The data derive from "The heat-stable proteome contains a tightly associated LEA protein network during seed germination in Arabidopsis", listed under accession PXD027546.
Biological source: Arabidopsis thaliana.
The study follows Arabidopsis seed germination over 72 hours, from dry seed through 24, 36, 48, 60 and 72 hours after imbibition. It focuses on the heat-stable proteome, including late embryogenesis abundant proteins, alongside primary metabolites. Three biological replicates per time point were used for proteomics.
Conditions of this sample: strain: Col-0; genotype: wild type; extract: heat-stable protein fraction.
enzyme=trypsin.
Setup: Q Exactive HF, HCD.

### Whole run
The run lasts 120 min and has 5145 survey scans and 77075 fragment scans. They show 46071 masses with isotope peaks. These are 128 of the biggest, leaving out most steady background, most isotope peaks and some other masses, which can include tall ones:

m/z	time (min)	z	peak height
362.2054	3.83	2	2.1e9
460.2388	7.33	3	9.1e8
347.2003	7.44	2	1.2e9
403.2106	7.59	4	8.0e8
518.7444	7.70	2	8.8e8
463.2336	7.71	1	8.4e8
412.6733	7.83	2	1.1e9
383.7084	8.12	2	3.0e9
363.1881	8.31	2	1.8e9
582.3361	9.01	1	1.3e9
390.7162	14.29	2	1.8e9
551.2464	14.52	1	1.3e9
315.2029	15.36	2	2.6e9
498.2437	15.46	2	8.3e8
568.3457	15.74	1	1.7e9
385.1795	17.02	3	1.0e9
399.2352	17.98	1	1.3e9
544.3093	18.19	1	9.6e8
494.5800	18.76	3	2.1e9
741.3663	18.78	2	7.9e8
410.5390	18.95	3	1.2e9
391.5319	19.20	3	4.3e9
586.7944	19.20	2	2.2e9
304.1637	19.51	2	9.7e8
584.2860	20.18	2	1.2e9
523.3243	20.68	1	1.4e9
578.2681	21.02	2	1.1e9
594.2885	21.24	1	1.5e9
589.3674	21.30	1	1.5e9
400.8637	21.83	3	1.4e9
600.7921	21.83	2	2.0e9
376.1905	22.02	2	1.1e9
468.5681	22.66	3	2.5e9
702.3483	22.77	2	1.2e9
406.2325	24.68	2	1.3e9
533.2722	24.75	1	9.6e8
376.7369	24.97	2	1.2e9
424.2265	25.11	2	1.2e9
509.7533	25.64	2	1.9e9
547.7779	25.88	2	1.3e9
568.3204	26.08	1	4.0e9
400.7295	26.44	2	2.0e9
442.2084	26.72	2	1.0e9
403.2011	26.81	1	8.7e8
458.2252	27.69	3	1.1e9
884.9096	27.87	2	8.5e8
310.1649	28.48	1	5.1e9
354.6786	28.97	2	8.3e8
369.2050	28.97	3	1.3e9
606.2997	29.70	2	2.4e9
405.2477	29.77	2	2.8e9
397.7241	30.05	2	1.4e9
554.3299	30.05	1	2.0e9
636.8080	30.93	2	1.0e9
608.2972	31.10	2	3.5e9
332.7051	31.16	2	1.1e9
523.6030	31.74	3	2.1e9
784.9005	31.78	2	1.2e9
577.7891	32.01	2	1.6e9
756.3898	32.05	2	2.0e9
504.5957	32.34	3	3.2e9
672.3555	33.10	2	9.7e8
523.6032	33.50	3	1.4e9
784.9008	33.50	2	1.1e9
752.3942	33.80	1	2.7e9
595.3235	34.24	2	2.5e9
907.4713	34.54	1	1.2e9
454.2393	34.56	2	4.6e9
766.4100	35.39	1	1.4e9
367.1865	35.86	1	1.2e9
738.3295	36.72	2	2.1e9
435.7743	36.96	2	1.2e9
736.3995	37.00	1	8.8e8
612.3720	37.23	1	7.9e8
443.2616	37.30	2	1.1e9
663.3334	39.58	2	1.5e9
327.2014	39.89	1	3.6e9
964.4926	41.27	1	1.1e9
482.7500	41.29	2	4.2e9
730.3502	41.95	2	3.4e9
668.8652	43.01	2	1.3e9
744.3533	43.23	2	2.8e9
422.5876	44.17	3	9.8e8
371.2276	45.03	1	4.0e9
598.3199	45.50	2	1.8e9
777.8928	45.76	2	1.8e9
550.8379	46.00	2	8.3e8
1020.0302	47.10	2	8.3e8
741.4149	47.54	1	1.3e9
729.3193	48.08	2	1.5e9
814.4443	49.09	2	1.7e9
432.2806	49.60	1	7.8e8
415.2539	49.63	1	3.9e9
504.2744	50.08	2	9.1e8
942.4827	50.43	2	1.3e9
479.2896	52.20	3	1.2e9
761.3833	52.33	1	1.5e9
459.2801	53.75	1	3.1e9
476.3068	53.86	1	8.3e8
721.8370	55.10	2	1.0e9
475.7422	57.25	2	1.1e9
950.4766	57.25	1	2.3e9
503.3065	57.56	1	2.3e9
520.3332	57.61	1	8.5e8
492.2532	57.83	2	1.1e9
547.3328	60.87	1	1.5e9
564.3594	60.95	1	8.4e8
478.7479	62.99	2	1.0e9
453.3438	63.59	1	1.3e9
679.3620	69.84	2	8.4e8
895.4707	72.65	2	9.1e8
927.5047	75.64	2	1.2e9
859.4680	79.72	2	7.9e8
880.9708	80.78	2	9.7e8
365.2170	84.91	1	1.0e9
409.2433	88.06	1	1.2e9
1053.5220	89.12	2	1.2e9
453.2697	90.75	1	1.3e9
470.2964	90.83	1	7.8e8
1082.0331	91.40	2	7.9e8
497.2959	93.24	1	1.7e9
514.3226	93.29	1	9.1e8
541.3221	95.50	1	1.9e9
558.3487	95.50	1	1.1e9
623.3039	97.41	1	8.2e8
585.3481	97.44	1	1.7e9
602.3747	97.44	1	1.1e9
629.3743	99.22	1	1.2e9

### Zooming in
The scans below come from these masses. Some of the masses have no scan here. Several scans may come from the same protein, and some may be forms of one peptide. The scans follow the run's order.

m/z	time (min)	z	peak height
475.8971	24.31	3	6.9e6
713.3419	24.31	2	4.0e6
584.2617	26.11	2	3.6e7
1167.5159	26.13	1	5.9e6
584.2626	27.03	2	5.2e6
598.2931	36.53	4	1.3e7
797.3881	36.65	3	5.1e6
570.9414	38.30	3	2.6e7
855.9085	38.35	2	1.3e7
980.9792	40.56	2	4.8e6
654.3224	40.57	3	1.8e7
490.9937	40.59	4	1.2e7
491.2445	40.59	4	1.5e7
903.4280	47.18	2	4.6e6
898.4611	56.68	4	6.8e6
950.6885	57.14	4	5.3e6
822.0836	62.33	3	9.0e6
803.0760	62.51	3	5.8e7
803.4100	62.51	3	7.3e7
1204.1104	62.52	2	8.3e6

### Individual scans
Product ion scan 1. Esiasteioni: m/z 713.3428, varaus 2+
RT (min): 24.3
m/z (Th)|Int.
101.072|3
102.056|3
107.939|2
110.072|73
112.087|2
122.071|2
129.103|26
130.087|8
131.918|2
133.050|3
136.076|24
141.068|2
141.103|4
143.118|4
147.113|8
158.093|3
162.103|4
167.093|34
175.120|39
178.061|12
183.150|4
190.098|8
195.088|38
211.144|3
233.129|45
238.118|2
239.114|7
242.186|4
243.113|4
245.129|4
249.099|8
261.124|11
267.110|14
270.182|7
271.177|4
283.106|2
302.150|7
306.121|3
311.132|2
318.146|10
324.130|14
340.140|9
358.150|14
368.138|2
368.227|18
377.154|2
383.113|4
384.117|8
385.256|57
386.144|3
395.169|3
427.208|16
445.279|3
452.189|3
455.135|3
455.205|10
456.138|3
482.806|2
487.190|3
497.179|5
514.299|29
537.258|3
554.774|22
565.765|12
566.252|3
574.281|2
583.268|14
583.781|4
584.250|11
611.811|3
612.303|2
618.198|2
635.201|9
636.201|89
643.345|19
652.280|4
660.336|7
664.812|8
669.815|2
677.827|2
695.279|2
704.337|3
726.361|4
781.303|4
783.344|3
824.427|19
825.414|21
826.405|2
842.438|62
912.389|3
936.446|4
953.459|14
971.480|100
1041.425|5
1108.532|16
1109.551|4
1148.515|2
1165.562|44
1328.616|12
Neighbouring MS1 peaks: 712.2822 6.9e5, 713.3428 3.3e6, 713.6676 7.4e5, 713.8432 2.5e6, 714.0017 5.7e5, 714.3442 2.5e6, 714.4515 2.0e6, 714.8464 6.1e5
Candidates, best first:
- PYGHEQAEEPIR - 0.99
Source protein: Low-temperature-induced 65 kDa protein (LTI65, Q04980)
Fragment ions: immonium Q at 101.072; immonium E at 102.056; immonium H at 110.072; immonium R-NH3 at 112.087; immonium Y at 136.076; y1-NH3+ at 158.093; internal GH-CO at 167.093; y1+ at 175.120; internal PI-CO at 183.150; internal GH at 195.088; internal PI at 211.144; a2+ at 233.129; internal HE-CO at 239.114; b2-H2O+ at 243.113; internal HE-H2O at 249.099; b2+ at 261.124; internal HE at 267.110; y2-NH3+ at 271.177; internal GHE-H2O at 306.121; b3+ at 318.146; internal GHE at 324.130; internal YGH at 358.150; y3-NH3+ at 368.227; y3+ at 385.256; internal HEQ at 395.169; a4+ at 427.208; internal GHEQ at 452.189; b4+ at 455.205; y4+ at 514.299; y9++ at 554.774; y10-H2O++ at 574.281; b5+ at 584.250; y5+ at 643.345; y11++ at 664.812; b6-NH3+ at 695.279; p-H2O++ at 704.337; b7+ at 783.344; y7-H2O+ at 824.427; y7-NH3+ at 825.414; y7+ at 842.438; b8+ at 912.389; y8+ at 971.480; b9+ at 1041.425; y9+ at 1108.532; y10+ at 1165.562; y11+ at 1328.616

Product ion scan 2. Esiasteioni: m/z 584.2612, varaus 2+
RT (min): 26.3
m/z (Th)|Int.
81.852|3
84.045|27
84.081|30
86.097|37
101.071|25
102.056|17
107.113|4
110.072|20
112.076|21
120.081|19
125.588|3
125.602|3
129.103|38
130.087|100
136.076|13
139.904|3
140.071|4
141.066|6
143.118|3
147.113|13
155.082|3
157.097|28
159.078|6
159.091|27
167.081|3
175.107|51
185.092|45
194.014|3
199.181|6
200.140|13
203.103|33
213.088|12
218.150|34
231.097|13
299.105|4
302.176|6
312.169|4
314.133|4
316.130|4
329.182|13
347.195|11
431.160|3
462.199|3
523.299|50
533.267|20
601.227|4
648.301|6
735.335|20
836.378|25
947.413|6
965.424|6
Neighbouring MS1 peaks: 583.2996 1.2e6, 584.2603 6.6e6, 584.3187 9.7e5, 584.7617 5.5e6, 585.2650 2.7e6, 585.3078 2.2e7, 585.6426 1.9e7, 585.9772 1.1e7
Candidates, best first:
- TTETSDWEAK - 0.99
Source protein: Low-temperature-induced 65 kDa protein (LTI65, Q04980)
Fragment ions: immonium E-H2O at 84.045; immonium K-NH3 at 84.081; immonium E at 102.056; y1-H2O+ at 129.103; y1-NH3+ at 130.087; y1+ at 147.113; immonium W at 159.091; a2+ at 175.107; b2-H2O+ at 185.092; y2-H2O+ at 200.140; b2+ at 203.103; internal TE-H2O at 213.088; y2+ at 218.150; internal TE at 231.097; b3-H2O+ at 314.133; internal WE at 316.130; y3-H2O+ at 329.182; y3+ at 347.195; internal DWE at 431.160; y4+ at 533.267; y5+ at 648.301; y6+ at 735.335; y7+ at 836.378; y8-H2O+ at 947.413; y8+ at 965.424

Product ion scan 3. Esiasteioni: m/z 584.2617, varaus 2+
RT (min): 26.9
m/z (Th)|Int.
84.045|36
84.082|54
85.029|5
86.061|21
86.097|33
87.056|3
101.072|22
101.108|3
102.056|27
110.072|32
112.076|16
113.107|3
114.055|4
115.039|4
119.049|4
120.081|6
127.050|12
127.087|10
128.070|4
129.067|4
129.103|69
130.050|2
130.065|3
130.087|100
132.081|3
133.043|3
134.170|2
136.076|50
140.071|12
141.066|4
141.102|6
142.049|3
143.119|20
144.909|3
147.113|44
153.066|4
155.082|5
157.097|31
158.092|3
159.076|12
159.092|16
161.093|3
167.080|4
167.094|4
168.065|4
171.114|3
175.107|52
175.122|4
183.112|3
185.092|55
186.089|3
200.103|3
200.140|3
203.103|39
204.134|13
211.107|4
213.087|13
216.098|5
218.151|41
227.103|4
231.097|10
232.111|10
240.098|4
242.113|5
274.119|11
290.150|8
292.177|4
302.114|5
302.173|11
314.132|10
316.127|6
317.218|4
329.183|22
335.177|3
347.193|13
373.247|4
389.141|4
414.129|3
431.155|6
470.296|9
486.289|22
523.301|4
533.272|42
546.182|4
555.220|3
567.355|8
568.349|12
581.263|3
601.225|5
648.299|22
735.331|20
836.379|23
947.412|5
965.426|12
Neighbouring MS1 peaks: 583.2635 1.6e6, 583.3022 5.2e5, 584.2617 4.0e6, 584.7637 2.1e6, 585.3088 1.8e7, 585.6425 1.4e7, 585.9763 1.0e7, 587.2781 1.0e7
The same precursor as scan 2. The peaks in common include that scan's y1+, y2+, y3+, y4+, y5+, y6+, y7+ and y8+.
Candidates, best first:
- TTETSDWEAK - 0.99
Source protein: Low-temperature-induced 65 kDa protein (LTI65, Q04980)
Fragment ions: immonium E-H2O at 84.045; immonium K-NH3 at 84.082; immonium K at 101.108; immonium E at 102.056; y1-H2O+ at 129.103; y1-NH3+ at 130.087; y1+ at 147.113; immonium W at 159.092; a2+ at 175.107; b2-H2O+ at 185.092; y2-H2O+ at 200.140; b2+ at 203.103; y2+ at 218.151; b3-H2O+ at 314.132; y3-H2O+ at 329.183; y3+ at 347.193; internal DWE at 431.155; y4+ at 533.272; y5+ at 648.299; y6+ at 735.331; y7+ at 836.379; y8-H2O+ at 947.412; y8+ at 965.426

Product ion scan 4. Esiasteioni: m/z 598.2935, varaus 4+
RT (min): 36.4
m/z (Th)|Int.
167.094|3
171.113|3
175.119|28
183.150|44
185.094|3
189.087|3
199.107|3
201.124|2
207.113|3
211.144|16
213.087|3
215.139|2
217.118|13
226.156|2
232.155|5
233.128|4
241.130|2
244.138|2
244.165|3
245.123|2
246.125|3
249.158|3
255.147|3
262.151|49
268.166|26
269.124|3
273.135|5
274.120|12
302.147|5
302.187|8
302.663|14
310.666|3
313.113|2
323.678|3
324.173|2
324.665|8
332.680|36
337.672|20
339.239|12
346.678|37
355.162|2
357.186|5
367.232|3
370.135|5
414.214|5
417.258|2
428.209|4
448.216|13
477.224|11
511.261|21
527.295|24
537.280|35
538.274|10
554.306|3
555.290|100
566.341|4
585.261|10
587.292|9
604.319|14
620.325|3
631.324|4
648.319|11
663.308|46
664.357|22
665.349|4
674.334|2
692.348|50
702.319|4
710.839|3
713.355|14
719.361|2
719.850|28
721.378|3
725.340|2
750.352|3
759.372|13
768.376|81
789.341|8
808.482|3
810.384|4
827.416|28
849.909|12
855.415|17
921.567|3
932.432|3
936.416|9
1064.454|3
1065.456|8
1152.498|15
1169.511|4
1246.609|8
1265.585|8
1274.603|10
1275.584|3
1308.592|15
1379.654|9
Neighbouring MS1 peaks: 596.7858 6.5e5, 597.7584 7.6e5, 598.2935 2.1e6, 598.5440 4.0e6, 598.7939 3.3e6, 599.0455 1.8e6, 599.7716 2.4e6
Candidates, best first:
- REAPTHYPLGVSEFSDRGESR - 0.99
Source protein: Low-temperature-induced 65 kDa protein (LTI65, Q04980)
Fragment ions: internal LG at 171.113; y1+ at 175.119; internal PL-CO at 183.150; internal PT at 199.107; internal PL at 211.144; y2-H2O+ at 244.138; y2-NH3+ at 245.123; y2+ at 262.151; internal PLG at 268.166; b2-NH3+ at 269.124; y5++ at 302.663; b6-H2O++ at 337.672; b6++ at 346.678; b3+ at 357.186; internal PLGV at 367.232; b7++ at 428.209; y4+ at 448.216; y8++ at 477.224; a5+ at 527.295; b5-H2O+ at 537.280; b5+ at 555.290; y10++ at 585.261; y5-NH3+ at 587.292; y5+ at 604.319; b17+++ at 648.319; y12++ at 663.308; a6+ at 664.357; b6-H2O+ at 674.334; b6+ at 692.348; y6-NH3+ at 702.319; b13++ at 719.361; y13++ at 719.850; y14-H2O++ at 759.372; y14++ at 768.376; a7+ at 827.416; y15++ at 849.909; b7+ at 855.415; y8-NH3+ at 936.416; y9-NH3+ at 1065.456; y10-NH3+ at 1152.498; y10+ at 1169.511; y12-NH3+ at 1308.592

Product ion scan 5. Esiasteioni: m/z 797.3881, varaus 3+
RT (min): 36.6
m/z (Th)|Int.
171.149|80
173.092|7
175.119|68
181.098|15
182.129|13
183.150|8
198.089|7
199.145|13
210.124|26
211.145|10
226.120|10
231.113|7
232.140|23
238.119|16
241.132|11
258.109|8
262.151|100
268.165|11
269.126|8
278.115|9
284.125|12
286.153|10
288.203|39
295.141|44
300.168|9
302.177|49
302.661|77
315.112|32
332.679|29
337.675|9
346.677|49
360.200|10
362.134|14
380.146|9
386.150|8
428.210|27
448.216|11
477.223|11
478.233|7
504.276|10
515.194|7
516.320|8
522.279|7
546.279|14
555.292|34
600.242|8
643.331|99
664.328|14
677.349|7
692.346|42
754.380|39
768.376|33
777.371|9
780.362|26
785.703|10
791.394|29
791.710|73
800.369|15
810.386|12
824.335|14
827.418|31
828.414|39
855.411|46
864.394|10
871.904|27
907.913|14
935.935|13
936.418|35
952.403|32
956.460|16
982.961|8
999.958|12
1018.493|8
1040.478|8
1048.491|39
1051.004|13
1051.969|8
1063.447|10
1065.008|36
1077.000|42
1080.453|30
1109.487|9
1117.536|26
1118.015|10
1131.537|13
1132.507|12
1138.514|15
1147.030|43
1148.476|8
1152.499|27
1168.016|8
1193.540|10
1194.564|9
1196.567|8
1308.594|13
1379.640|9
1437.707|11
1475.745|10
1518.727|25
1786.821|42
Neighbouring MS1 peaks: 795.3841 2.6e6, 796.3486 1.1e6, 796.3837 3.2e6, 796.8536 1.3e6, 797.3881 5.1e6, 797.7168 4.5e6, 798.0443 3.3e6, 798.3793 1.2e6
The same neutral mass as scan 4, at another charge and at about the same time. Recurring here: scan 4's b7+, b7++, y1+, y2+, y4+, y5++, y8++ and y14++.
Candidates, best first:
- REAPTHYPLGVSEFSDRGESR - 0.99
Source protein: Low-temperature-induced 65 kDa protein (LTI65, Q04980)
Fragment ions: y1+ at 175.119; y2+ at 262.151; internal PLG at 268.165; b2-NH3+ at 269.126; b2+ at 286.153; y5++ at 302.661; b6-H2O++ at 337.675; b6++ at 346.677; b7++ at 428.210; y4+ at 448.216; y8++ at 477.223; b5+ at 555.292; b6+ at 692.346; y14++ at 768.376; p-H2O+++ at 791.394; p-NH3+++ at 791.710; b15-H2O++ at 827.418; b7+ at 855.411; y8-NH3+ at 936.418; b19++ at 1065.008; y20++ at 1117.536; y10-NH3+ at 1152.499; y12-NH3+ at 1308.594; b13+ at 1437.707; y14-NH3+ at 1518.727; b16+ at 1786.821

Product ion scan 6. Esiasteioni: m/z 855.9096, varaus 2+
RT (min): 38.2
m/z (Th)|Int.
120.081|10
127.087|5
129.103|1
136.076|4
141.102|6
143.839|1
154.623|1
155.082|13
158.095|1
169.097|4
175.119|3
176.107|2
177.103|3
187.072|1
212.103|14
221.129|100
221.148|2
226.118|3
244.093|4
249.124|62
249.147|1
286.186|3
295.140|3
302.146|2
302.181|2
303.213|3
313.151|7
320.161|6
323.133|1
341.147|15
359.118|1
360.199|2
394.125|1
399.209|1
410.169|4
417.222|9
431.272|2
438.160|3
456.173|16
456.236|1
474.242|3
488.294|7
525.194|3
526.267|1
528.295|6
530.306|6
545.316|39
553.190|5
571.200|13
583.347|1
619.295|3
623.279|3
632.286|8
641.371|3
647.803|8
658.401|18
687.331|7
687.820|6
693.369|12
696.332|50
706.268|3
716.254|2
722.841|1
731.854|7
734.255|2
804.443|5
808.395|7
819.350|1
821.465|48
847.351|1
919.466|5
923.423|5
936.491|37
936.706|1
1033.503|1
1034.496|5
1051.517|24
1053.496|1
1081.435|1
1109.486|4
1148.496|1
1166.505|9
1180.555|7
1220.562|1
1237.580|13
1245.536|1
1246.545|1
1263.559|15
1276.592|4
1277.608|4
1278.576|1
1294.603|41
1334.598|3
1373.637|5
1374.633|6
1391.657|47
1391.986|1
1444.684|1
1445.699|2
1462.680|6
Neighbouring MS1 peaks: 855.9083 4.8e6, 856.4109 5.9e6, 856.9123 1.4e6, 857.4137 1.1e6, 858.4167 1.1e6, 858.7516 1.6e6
Candidates, best first:
- TFAPGGEDDYLGGQRK - 0.99
Source protein: Low-temperature-induced 65 kDa protein (LTI65, Q04980)
Fragment ions: immonium F at 120.081; internal PG-CO at 127.087; y1-H2O+ at 129.103; immonium Y at 136.076; internal AP-CO at 141.102; internal PG at 155.082; internal AP at 169.097; internal GE at 187.072; internal PGG at 212.103; a2+ at 221.129; internal APG at 226.118; internal GGE at 244.093; b2+ at 249.124; y2-NH3+ at 286.186; y2+ at 303.213; b3+ at 320.161; internal PGGE at 341.147; internal GGED at 359.118; internal DDY at 394.125; internal GGQR at 399.209; y3+ at 431.272; internal PGGED at 456.173; y4+ at 488.294; y9++ at 526.267; y5-NH3+ at 528.295; y5+ at 545.316; internal PGGEDD at 571.200; y11++ at 619.295; y6-NH3+ at 641.371; y12++ at 647.803; y6+ at 658.401; y13-H2O++ at 687.331; y13-NH3++ at 687.820; y13++ at 696.332; y14-H2O++ at 722.841; y14++ at 731.854; y7-NH3+ at 804.443; y7+ at 821.465; y8-NH3+ at 919.466; y8+ at 936.491; y9-H2O+ at 1033.503; y9-NH3+ at 1034.496; y9+ at 1051.517; b11-H2O+ at 1148.496; b11+ at 1166.505; y10+ at 1180.555; y11-NH3+ at 1220.562; y11+ at 1237.580; y12-H2O+ at 1276.592; y12+ at 1294.603; y13-H2O+ at 1373.637; y13-NH3+ at 1374.633; y13+ at 1391.657; y14-H2O+ at 1444.684; y14-H2O+ M+1 at 1445.699

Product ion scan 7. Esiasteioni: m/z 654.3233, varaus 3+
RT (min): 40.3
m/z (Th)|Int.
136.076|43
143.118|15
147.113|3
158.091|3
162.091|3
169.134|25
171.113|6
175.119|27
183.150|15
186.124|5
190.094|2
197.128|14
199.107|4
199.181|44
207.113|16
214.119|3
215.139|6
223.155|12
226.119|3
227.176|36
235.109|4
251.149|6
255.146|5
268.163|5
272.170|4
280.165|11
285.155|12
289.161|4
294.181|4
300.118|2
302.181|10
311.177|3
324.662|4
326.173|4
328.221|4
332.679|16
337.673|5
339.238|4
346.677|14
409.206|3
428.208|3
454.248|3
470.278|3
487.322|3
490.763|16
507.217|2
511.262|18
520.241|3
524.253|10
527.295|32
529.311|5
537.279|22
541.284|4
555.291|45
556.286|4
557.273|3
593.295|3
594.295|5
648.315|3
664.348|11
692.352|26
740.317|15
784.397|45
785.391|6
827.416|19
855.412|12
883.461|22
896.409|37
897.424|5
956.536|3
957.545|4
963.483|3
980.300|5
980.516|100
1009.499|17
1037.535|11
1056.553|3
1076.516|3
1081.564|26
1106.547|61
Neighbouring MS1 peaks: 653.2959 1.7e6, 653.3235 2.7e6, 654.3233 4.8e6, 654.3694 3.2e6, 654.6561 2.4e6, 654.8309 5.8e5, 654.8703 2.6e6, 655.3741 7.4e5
Compared with scan 5, the neutral mass is about 429.19 Da lighter. The peaks in common include that scan's b5+, b6+, b6++, b7+, b7++ and y1+.
Candidates, best first:
- REAPTHYPLGVSEFSDR - 0.99
Source protein: Low-temperature-induced 65 kDa protein (LTI65, Q04980)
Fragment ions: immonium Y at 136.076; y1-NH3+ at 158.091; y1+ at 175.119; internal PLG at 268.163; b6-H2O++ at 337.673; b6++ at 346.677; b7++ at 428.208; b4+ at 454.248; y4-NH3+ at 507.217; y4+ at 524.253; a5+ at 527.295; b5-H2O+ at 537.279; b5+ at 555.291; p-H2O+++ at 648.315; b6+ at 692.352; y6+ at 740.317; b15-H2O++ at 827.416; b7+ at 855.412; y8+ at 896.409; y9+ at 1009.499; y10+ at 1106.547

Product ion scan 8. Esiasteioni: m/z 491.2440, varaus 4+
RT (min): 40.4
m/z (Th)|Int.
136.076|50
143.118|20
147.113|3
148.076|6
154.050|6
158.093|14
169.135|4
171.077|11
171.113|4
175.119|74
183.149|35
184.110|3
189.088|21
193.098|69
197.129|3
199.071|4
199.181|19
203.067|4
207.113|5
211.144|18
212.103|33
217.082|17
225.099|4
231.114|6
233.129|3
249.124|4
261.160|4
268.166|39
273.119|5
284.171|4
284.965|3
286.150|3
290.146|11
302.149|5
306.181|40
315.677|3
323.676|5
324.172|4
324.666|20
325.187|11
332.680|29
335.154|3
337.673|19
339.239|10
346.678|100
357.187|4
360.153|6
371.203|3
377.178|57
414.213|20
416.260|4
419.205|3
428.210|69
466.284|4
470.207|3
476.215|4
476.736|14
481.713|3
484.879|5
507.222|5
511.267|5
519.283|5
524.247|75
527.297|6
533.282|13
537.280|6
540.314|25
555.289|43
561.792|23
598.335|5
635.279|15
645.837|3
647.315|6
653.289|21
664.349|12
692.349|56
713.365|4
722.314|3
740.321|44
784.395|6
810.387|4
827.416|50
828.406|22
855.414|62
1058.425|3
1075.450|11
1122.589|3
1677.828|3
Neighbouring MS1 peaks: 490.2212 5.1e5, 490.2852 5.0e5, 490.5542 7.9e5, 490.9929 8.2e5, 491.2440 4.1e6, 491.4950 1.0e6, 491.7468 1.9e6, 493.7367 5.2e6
Candidates, best first:
- REAPTHYPLGVSEFSDR with an M+1 precursor - 0.99
Source protein: Low-temperature-induced 65 kDa protein (LTI65, Q04980)
Fragment ions: immonium Y at 136.076; internal LG-CO at 143.118; y1-NH3+ at 158.093; internal LG at 171.113; y1+ at 175.119; internal PL-CO at 183.149; internal SE-CO at 189.088; internal SE-H2O at 199.071; internal SD at 203.067; internal PL at 211.144; internal SE at 217.082; internal PLG at 268.166; y2-NH3+ at 273.119; b2+ at 286.150; y2+ at 290.146; b6-H2O++ at 337.673; b6++ at 346.678; b3+ at 357.187; y3-NH3+ at 360.153; y3+ at 377.178; b7-H2O++ at 419.205; b7++ at 428.210; b8++ at 476.736; y4-NH3+ at 507.222; internal HYPL at 511.267; y4+ at 524.247; a5+ at 527.297; b9++ at 533.282; b5-H2O+ at 537.280; b5+ at 555.289; b10++ at 561.792; y5-H2O+ at 635.279; b12-H2O++ at 645.837; y5+ at 653.289; a6+ at 664.349; b6+ at 692.349; y6-H2O+ at 722.314; y6+ at 740.321; a7+ at 827.416; b7+ at 855.414

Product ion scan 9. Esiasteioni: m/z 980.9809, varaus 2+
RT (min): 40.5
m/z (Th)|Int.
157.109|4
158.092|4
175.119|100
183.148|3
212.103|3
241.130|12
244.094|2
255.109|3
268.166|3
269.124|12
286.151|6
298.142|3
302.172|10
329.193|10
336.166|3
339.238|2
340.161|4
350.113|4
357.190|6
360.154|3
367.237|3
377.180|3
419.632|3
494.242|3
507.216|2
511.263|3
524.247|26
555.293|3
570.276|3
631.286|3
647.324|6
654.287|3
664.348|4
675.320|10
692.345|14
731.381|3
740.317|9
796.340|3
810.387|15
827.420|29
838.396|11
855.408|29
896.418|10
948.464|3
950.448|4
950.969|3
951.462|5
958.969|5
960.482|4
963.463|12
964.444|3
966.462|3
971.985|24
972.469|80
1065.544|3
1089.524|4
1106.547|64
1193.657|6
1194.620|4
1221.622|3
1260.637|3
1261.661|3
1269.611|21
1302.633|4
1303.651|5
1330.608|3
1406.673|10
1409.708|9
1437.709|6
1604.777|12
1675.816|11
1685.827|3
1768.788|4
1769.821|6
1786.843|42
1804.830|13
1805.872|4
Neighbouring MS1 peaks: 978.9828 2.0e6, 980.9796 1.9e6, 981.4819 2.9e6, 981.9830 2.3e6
The same neutral mass as scan 7, in a different charge state and at about the same time. Shared peaks include scan 7's b5+, b6+, b7+, y1+, y4+, y6+, y8+ and y10+.
Candidates, best first:
- REAPTHYPLGVSEFSDR - 0.99
Source protein: Low-temperature-induced 65 kDa protein (LTI65, Q04980)
Fragment ions: y1-H2O+ at 157.109; y1-NH3+ at 158.092; y1+ at 175.119; internal PLG at 268.166; b2-NH3+ at 269.124; b2+ at 286.151; internal EAP at 298.142; a3+ at 329.193; internal PTH at 336.166; b3-NH3+ at 340.161; b3+ at 357.190; y3-NH3+ at 360.154; internal PLGV at 367.237; y3+ at 377.180; y4-NH3+ at 507.216; y4+ at 524.247; b5+ at 555.293; a6+ at 664.348; b6-NH3+ at 675.320; b6+ at 692.345; y6+ at 740.317; b15-H2O++ at 827.420; y15++ at 838.396; b7+ at 855.408; y8+ at 896.418; p-H2O++ at 971.985; p-NH3++ at 972.469; b9+ at 1065.544; y10-NH3+ at 1089.524; y10+ at 1106.547; b11+ at 1221.622; y11+ at 1269.611; y12+ at 1406.673; b13+ at 1437.709; y14+ at 1604.777; y15+ at 1675.816; b16-NH3+ at 1769.821; b16+ at 1786.843; y16+ at 1804.830

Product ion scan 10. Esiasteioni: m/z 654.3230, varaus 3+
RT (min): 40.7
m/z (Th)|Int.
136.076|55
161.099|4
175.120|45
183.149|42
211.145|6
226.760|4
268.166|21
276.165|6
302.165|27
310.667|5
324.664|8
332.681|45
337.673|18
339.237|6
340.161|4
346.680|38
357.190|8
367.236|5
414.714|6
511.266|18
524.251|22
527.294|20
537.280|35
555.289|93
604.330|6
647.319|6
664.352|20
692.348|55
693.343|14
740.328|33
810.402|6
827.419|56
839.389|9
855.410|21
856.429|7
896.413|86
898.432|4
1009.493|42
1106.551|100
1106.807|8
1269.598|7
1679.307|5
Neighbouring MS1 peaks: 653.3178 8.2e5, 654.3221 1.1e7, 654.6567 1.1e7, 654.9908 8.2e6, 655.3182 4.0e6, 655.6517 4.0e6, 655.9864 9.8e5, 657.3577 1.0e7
Same neutral mass as scan 9, in a different charge state and at about the same time. Recurring here: that scan's b6+, b7+, y1+, y4+, y6+, y8+, y10+ and y11+.
Candidates, best first:
- REAPTHYPLGVSEFSDR - 0.99
Source protein: Low-temperature-induced 65 kDa protein (LTI65, Q04980)
Fragment ions: immonium Y at 136.076; y1+ at 175.120; internal PL-CO at 183.149; internal PL at 211.145; internal PLG at 268.166; b6-H2O++ at 337.673; b3-NH3+ at 340.161; b6++ at 346.680; b3+ at 357.190; internal PLGV at 367.236; internal HYPL at 511.266; y4+ at 524.251; a5+ at 527.294; b5-H2O+ at 537.280; b5+ at 555.289; a6+ at 664.352; b6+ at 692.348; y6+ at 740.328; b15-H2O++ at 827.419; y7+ at 839.389; b7+ at 855.410; y8+ at 896.413; y9+ at 1009.493; y10+ at 1106.551; y11+ at 1269.598

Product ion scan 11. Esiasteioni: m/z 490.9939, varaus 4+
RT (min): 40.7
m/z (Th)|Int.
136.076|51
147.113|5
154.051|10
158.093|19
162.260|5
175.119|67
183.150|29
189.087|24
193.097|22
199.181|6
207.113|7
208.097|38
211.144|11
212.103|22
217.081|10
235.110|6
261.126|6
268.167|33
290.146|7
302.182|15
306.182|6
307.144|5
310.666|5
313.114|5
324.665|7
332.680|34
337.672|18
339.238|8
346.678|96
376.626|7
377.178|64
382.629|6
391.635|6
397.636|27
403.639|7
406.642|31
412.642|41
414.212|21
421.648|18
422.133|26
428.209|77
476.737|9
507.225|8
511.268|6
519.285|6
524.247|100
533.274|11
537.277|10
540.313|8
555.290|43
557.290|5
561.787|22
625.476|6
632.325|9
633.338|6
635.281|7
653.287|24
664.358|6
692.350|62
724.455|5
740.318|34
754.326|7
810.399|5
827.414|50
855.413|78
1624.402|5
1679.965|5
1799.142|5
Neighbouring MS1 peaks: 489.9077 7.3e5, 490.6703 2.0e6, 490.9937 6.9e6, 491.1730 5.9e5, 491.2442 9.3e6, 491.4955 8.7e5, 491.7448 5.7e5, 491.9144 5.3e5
The same neutral mass as scan 10, at another charge and at about the same time. The peaks in common include scan 10's b5+, b6+, b6++, b7+, y1+, y4+ and y6+.
Candidates, best first:
- REAPTHYPLGVSEFSDR - 0.99
Source protein: Low-temperature-induced 65 kDa protein (LTI65, Q04980)
Fragment ions: immonium Y at 136.076; y1-NH3+ at 158.093; y1+ at 175.119; internal PL-CO at 183.150; internal SE-CO at 189.087; internal FS-CO at 207.113; internal PL at 211.144; internal SE at 217.081; internal FS at 235.110; internal YP at 261.126; internal PLG at 268.167; y2+ at 290.146; b6-H2O++ at 337.672; b6++ at 346.678; y3+ at 377.178; b7++ at 428.209; b8++ at 476.737; y4-NH3+ at 507.225; internal HYPL at 511.268; y4+ at 524.247; b9++ at 533.274; b5-H2O+ at 537.277; b5+ at 555.290; b10++ at 561.787; y5-H2O+ at 635.281; y5+ at 653.287; b6+ at 692.350; y6+ at 740.318; b15-H2O++ at 827.414; b7+ at 855.413

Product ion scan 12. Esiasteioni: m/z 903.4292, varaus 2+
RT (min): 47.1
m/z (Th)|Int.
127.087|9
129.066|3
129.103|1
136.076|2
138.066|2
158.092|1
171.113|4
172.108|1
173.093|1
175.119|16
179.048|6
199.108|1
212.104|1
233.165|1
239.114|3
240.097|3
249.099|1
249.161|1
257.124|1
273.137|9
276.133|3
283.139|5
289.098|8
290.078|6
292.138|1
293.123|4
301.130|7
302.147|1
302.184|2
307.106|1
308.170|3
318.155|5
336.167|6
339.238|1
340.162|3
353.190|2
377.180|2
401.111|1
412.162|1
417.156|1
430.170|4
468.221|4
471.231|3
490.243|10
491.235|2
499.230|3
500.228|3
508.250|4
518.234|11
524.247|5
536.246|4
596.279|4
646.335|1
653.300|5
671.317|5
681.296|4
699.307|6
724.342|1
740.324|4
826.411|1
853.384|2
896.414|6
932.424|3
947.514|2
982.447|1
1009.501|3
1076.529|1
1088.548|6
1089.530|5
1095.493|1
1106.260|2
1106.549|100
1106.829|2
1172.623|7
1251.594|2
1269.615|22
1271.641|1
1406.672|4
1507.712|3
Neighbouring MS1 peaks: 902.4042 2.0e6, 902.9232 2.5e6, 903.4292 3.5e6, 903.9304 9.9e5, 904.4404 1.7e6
Candidates, best first:
- EAPTHYPLGVSEFSDR with an M+1 precursor - 0.99
Source protein: Low-temperature-induced 65 kDa protein (LTI65, Q04980)
Fragment ions: immonium Y at 136.076; y1-NH3+ at 158.092; internal LG at 171.113; a2+ at 173.093; y1+ at 175.119; internal PT at 199.108; internal TH at 239.114; internal HY-CO at 273.137; internal HY at 301.130; internal PTH-H2O at 318.155; internal PTH at 336.167; y3+ at 377.180; internal PTHY at 499.230; a5+ at 508.250; b5-H2O+ at 518.234; y4+ at 524.247; b5+ at 536.246; a6+ at 671.317; b6-H2O+ at 681.296; b6+ at 699.307; y6+ at 740.324; y8+ at 896.414; y9+ at 1009.501; y10-H2O+ at 1088.548; y10-NH3+ at 1089.530; y10+ at 1106.549; y11-H2O+ at 1251.594; y11+ at 1269.615; y12+ at 1406.672; y13+ at 1507.712

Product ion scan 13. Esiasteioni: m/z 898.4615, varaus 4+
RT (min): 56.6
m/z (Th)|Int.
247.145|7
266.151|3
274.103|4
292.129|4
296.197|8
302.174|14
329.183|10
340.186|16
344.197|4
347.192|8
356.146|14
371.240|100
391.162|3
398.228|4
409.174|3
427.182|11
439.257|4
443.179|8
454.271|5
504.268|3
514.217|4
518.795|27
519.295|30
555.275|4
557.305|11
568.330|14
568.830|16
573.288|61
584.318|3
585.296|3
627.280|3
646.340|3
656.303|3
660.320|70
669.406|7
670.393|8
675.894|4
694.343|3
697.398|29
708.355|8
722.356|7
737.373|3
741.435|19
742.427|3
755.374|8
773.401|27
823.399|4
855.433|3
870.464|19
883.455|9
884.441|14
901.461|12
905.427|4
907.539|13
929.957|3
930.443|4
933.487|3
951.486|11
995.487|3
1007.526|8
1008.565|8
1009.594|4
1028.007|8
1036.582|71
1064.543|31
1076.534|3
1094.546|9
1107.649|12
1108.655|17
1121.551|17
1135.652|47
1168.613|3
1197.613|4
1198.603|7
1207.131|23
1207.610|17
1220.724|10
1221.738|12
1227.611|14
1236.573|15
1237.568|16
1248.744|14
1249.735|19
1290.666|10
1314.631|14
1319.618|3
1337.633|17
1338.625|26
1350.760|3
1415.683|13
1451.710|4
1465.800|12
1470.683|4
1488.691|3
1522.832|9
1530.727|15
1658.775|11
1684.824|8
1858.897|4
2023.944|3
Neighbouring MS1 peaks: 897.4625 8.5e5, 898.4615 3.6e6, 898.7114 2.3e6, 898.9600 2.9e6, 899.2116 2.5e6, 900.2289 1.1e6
Candidates, best first:
- VFPVVSSDHTKPIEPVSLQDTSYGHEALADPVR - 0.99
Source protein: Low-temperature-induced 65 kDa protein (LTI65, Q04980)
Fragment ions: b2+ at 247.145; internal PVV at 296.197; internal SLQ at 329.183; internal PIE at 340.186; b3+ at 344.197; y3+ at 371.240; internal TSYG at 409.174; internal IEPV at 439.257; y9++ at 504.268; y5+ at 557.305; y6+ at 670.393; y13++ at 708.355; y7+ at 741.435; y8+ at 870.464; b17-H2O++ at 901.461; y17++ at 929.957; y9+ at 1007.526; y19++ at 1028.007; y10+ at 1064.543; b11+ at 1197.613; y11+ at 1227.611; y12+ at 1314.631; y13+ at 1415.683; y14+ at 1530.727; y15+ at 1658.775; y17+ at 1858.897

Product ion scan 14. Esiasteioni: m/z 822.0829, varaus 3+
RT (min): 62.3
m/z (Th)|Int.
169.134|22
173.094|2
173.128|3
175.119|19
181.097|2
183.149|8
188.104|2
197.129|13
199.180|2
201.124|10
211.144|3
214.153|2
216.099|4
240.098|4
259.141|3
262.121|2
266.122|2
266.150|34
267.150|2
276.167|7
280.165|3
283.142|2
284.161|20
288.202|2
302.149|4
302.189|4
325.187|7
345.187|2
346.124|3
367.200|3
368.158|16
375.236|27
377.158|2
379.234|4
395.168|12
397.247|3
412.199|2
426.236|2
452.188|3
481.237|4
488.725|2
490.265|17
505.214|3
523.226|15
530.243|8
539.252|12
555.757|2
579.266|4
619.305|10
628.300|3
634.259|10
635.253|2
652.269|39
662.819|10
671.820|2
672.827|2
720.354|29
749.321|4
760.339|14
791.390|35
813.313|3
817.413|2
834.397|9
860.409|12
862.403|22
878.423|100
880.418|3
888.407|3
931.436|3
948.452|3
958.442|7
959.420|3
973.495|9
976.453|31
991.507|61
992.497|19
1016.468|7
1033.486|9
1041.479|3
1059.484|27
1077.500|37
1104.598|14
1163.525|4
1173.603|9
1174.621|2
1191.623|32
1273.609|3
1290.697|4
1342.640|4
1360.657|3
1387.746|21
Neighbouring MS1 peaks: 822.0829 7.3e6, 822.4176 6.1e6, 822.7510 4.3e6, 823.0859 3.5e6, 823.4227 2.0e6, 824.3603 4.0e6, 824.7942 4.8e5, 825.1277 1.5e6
Candidates, best first:
- (cam)-EAHQEPLNTPVSLLSATEDVTR - 0.45
- E(cam)AHQEPLNTPVSLLSATEDVTR - 0.15
- EAH(cam)QEPLNTPVSLLSATEDVTR - 0.10
Localization is not certain.
Source protein: Low-temperature-induced 65 kDa protein (LTI65, Q04980), if the peptide is right
Fragment ions (first sequence): internal PV-CO at 169.134; internal AT at 173.094; internal SL-CO at 173.128; y1+ at 175.119; internal PL-CO at 183.149; internal NT-CO at 188.104; internal PV at 197.129; internal SL at 201.124; internal PL at 211.144; internal NT at 216.099; b2-H2O+ at 240.098; y2-NH3+ at 259.141; b4++ at 262.121; internal PVS-H2O at 266.150; y2+ at 276.167; internal PVS at 284.161; internal PLN at 325.187; internal TED at 346.124; y3+ at 375.236; b3-H2O+ at 377.158; b3+ at 395.168; internal PVSL at 397.247; internal PLNT at 426.236; b8++ at 488.725; y4+ at 490.265; b4-H2O+ at 505.214; b4+ at 523.226; b9-H2O++ at 530.243; b9++ at 539.252; b10-NH3++ at 579.266; y5+ at 619.305; b11-H2O++ at 628.300; b5-H2O+ at 634.259; b5+ at 652.269; b12-H2O++ at 671.820; y6+ at 720.354; b6+ at 749.321; y7+ at 791.390; y8-H2O+ at 860.409; b7+ at 862.403; y8+ at 878.423; a8+ at 948.452; b8-H2O+ at 958.442; b8-NH3+ at 959.420; y9-H2O+ at 973.495; b8+ at 976.453; y9+ at 991.507; b9-H2O+ at 1059.484; b9+ at 1077.500; y10+ at 1104.598; y11-H2O+ at 1173.603; y11+ at 1191.623; b11+ at 1273.609; y12+ at 1290.697; b12-H2O+ at 1342.640; b12+ at 1360.657; y13+ at 1387.746

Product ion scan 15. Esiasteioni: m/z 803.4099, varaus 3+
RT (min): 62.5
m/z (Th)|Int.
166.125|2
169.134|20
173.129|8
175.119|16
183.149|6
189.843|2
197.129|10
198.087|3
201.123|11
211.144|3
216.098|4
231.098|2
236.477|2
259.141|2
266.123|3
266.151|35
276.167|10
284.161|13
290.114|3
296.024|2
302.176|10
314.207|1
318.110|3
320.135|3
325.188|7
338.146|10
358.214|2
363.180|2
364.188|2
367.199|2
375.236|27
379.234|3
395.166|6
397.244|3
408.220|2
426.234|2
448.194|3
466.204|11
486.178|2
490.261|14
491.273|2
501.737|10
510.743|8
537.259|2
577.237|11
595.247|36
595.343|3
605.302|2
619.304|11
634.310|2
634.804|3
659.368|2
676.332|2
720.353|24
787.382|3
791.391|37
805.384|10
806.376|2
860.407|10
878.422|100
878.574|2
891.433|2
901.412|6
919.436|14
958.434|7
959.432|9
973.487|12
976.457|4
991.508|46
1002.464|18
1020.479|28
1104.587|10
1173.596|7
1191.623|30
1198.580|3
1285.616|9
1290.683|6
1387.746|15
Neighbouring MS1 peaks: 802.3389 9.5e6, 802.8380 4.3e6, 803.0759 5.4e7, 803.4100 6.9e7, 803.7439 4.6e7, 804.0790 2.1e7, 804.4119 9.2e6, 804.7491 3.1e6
Candidates, best first:
- EAHQEPLNTPVSLLSATEDVTR with an M+1 precursor - 0.99
Source protein: Low-temperature-induced 65 kDa protein (LTI65, Q04980)
Fragment ions: internal PV-CO at 169.134; internal SL-CO at 173.129; y1+ at 175.119; internal PL-CO at 183.149; internal PV at 197.129; internal NT-H2O at 198.087; internal SL at 201.123; internal PL at 211.144; internal NT at 216.098; internal TE at 231.098; y2-NH3+ at 259.141; internal HQ at 266.123; internal PVS-H2O at 266.151; y2+ at 276.167; internal PVS at 284.161; internal SLL at 314.207; b3-H2O+ at 320.135; internal PLN at 325.188; b3+ at 338.146; y3+ at 375.236; internal HQE at 395.166; internal PVSL at 397.244; internal PLNT at 426.234; b4-H2O+ at 448.194; b4+ at 466.204; y4+ at 490.261; b9-H2O++ at 501.737; b9++ at 510.743; b5-H2O+ at 577.237; b5+ at 595.247; y5+ at 619.304; y6+ at 720.353; y7+ at 791.391; b7+ at 805.384; y8-H2O+ at 860.407; y8+ at 878.422; a8+ at 891.433; b8-H2O+ at 901.412; b8+ at 919.436; y9-H2O+ at 973.487; y9+ at 991.508; b9-H2O+ at 1002.464; b9+ at 1020.479; y10+ at 1104.587; y11+ at 1191.623; b11-H2O+ at 1198.580; b12-H2O+ at 1285.616; y12+ at 1290.683; y13+ at 1387.746

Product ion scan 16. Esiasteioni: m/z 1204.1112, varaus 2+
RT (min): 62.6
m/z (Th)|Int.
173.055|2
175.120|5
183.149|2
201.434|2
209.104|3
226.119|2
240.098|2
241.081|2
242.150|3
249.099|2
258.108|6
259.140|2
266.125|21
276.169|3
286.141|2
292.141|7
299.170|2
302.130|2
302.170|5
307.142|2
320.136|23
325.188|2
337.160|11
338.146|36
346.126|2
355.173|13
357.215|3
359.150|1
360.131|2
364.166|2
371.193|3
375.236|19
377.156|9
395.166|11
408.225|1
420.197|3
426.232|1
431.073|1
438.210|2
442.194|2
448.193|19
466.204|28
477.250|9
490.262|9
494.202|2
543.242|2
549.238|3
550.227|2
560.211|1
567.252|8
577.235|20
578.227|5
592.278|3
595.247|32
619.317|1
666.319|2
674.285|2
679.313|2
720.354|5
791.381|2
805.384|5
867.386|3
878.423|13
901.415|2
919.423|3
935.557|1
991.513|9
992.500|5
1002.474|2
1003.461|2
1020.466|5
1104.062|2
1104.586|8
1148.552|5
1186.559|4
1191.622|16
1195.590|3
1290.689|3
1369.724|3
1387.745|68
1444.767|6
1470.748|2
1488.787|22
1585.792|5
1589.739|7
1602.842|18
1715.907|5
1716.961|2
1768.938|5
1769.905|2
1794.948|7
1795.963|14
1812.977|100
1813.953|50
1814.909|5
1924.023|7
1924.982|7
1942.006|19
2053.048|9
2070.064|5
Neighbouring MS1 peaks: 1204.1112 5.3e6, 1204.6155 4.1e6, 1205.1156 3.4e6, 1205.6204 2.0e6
Candidates, best first:
- EAHQEPLNTPVSLLSATEDVTR - 0.99
Source protein: Low-temperature-induced 65 kDa protein (LTI65, Q04980)
Fragment ions: y1+ at 175.120; internal AH at 209.104; internal QE-H2O at 240.098; internal QE at 258.108; y2-NH3+ at 259.140; internal HQ at 266.125; y2+ at 276.169; b3-H2O+ at 320.136; internal PLN at 325.188; internal AHQ at 337.160; b3+ at 338.146; internal TED at 346.126; y3+ at 375.236; internal HQE-H2O at 377.156; internal HQE at 395.166; internal PLNT at 426.232; a4+ at 438.210; b4-H2O+ at 448.193; b4+ at 466.204; y4+ at 490.262; a5+ at 567.252; b5-H2O+ at 577.235; b5-NH3+ at 578.227; b5+ at 595.247; b6-H2O+ at 674.285; y6+ at 720.354; y7+ at 791.381; b7+ at 805.384; y8+ at 878.423; b8-H2O+ at 901.415; b8+ at 919.423; y9+ at 991.513; b9-H2O+ at 1002.474; b9-NH3+ at 1003.461; b9+ at 1020.466; y20++ at 1104.062; y10+ at 1104.586; y11+ at 1191.622; p-NH3++ at 1195.590; y12+ at 1290.689; y13-H2O+ at 1369.724; y13+ at 1387.745; y14+ at 1488.787; y15-NH3+ at 1585.792; y15+ at 1602.842; y16+ at 1715.907; y17-H2O+ at 1794.948; y17-NH3+ at 1795.963; y17+ at 1812.977; y18-H2O+ at 1924.023; y18-NH3+ at 1924.982; y18+ at 1942.006; y19-NH3+ at 2053.048; y19+ at 2070.064

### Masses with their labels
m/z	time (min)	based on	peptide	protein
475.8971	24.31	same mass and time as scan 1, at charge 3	PYGHEQAEEPIR	LTI65
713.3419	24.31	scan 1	PYGHEQAEEPIR	LTI65
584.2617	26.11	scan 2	TTETSDWEAK	LTI65
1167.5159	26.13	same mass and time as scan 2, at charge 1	TTETSDWEAK	LTI65
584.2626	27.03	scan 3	TTETSDWEAK	LTI65
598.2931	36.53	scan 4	REAPTHYPLGVSEFSDRGESR	LTI65
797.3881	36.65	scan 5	REAPTHYPLGVSEFSDRGESR	LTI65
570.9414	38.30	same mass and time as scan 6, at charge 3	TFAPGGEDDYLGGQRK	LTI65
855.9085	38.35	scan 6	TFAPGGEDDYLGGQRK	LTI65
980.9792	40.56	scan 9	REAPTHYPLGVSEFSDR	LTI65
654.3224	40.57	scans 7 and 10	REAPTHYPLGVSEFSDR	LTI65
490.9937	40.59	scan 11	REAPTHYPLGVSEFSDR	LTI65
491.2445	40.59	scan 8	REAPTHYPLGVSEFSDR with an M+1 precursor	LTI65
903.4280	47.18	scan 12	EAPTHYPLGVSEFSDR with an M+1 precursor	LTI65
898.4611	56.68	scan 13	VFPVVSSDHTKPIEPVSLQDTSYGHEALADPVR	LTI65
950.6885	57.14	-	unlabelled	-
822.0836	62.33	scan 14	(cam)-EAHQEPLNTPVSLLSATEDVTR (only a guess)	LTI65, if the peptide is right
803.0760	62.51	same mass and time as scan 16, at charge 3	EAHQEPLNTPVSLLSATEDVTR	LTI65
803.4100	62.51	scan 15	EAHQEPLNTPVSLLSATEDVTR with an M+1 precursor	LTI65
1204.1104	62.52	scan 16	EAHQEPLNTPVSLLSATEDVTR	LTI65

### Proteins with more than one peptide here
- Scans 1, 2, 3, 4, 5, 6, 7, 8, 9, 10, 11, 12, 13, 15 and 16: 8 peptides of Low-temperature-induced 65 kDa protein (LTI65, Q04980). These scans cover residues 8-19 and 119-220 of its 619 residues. Scan 14 may belong here too.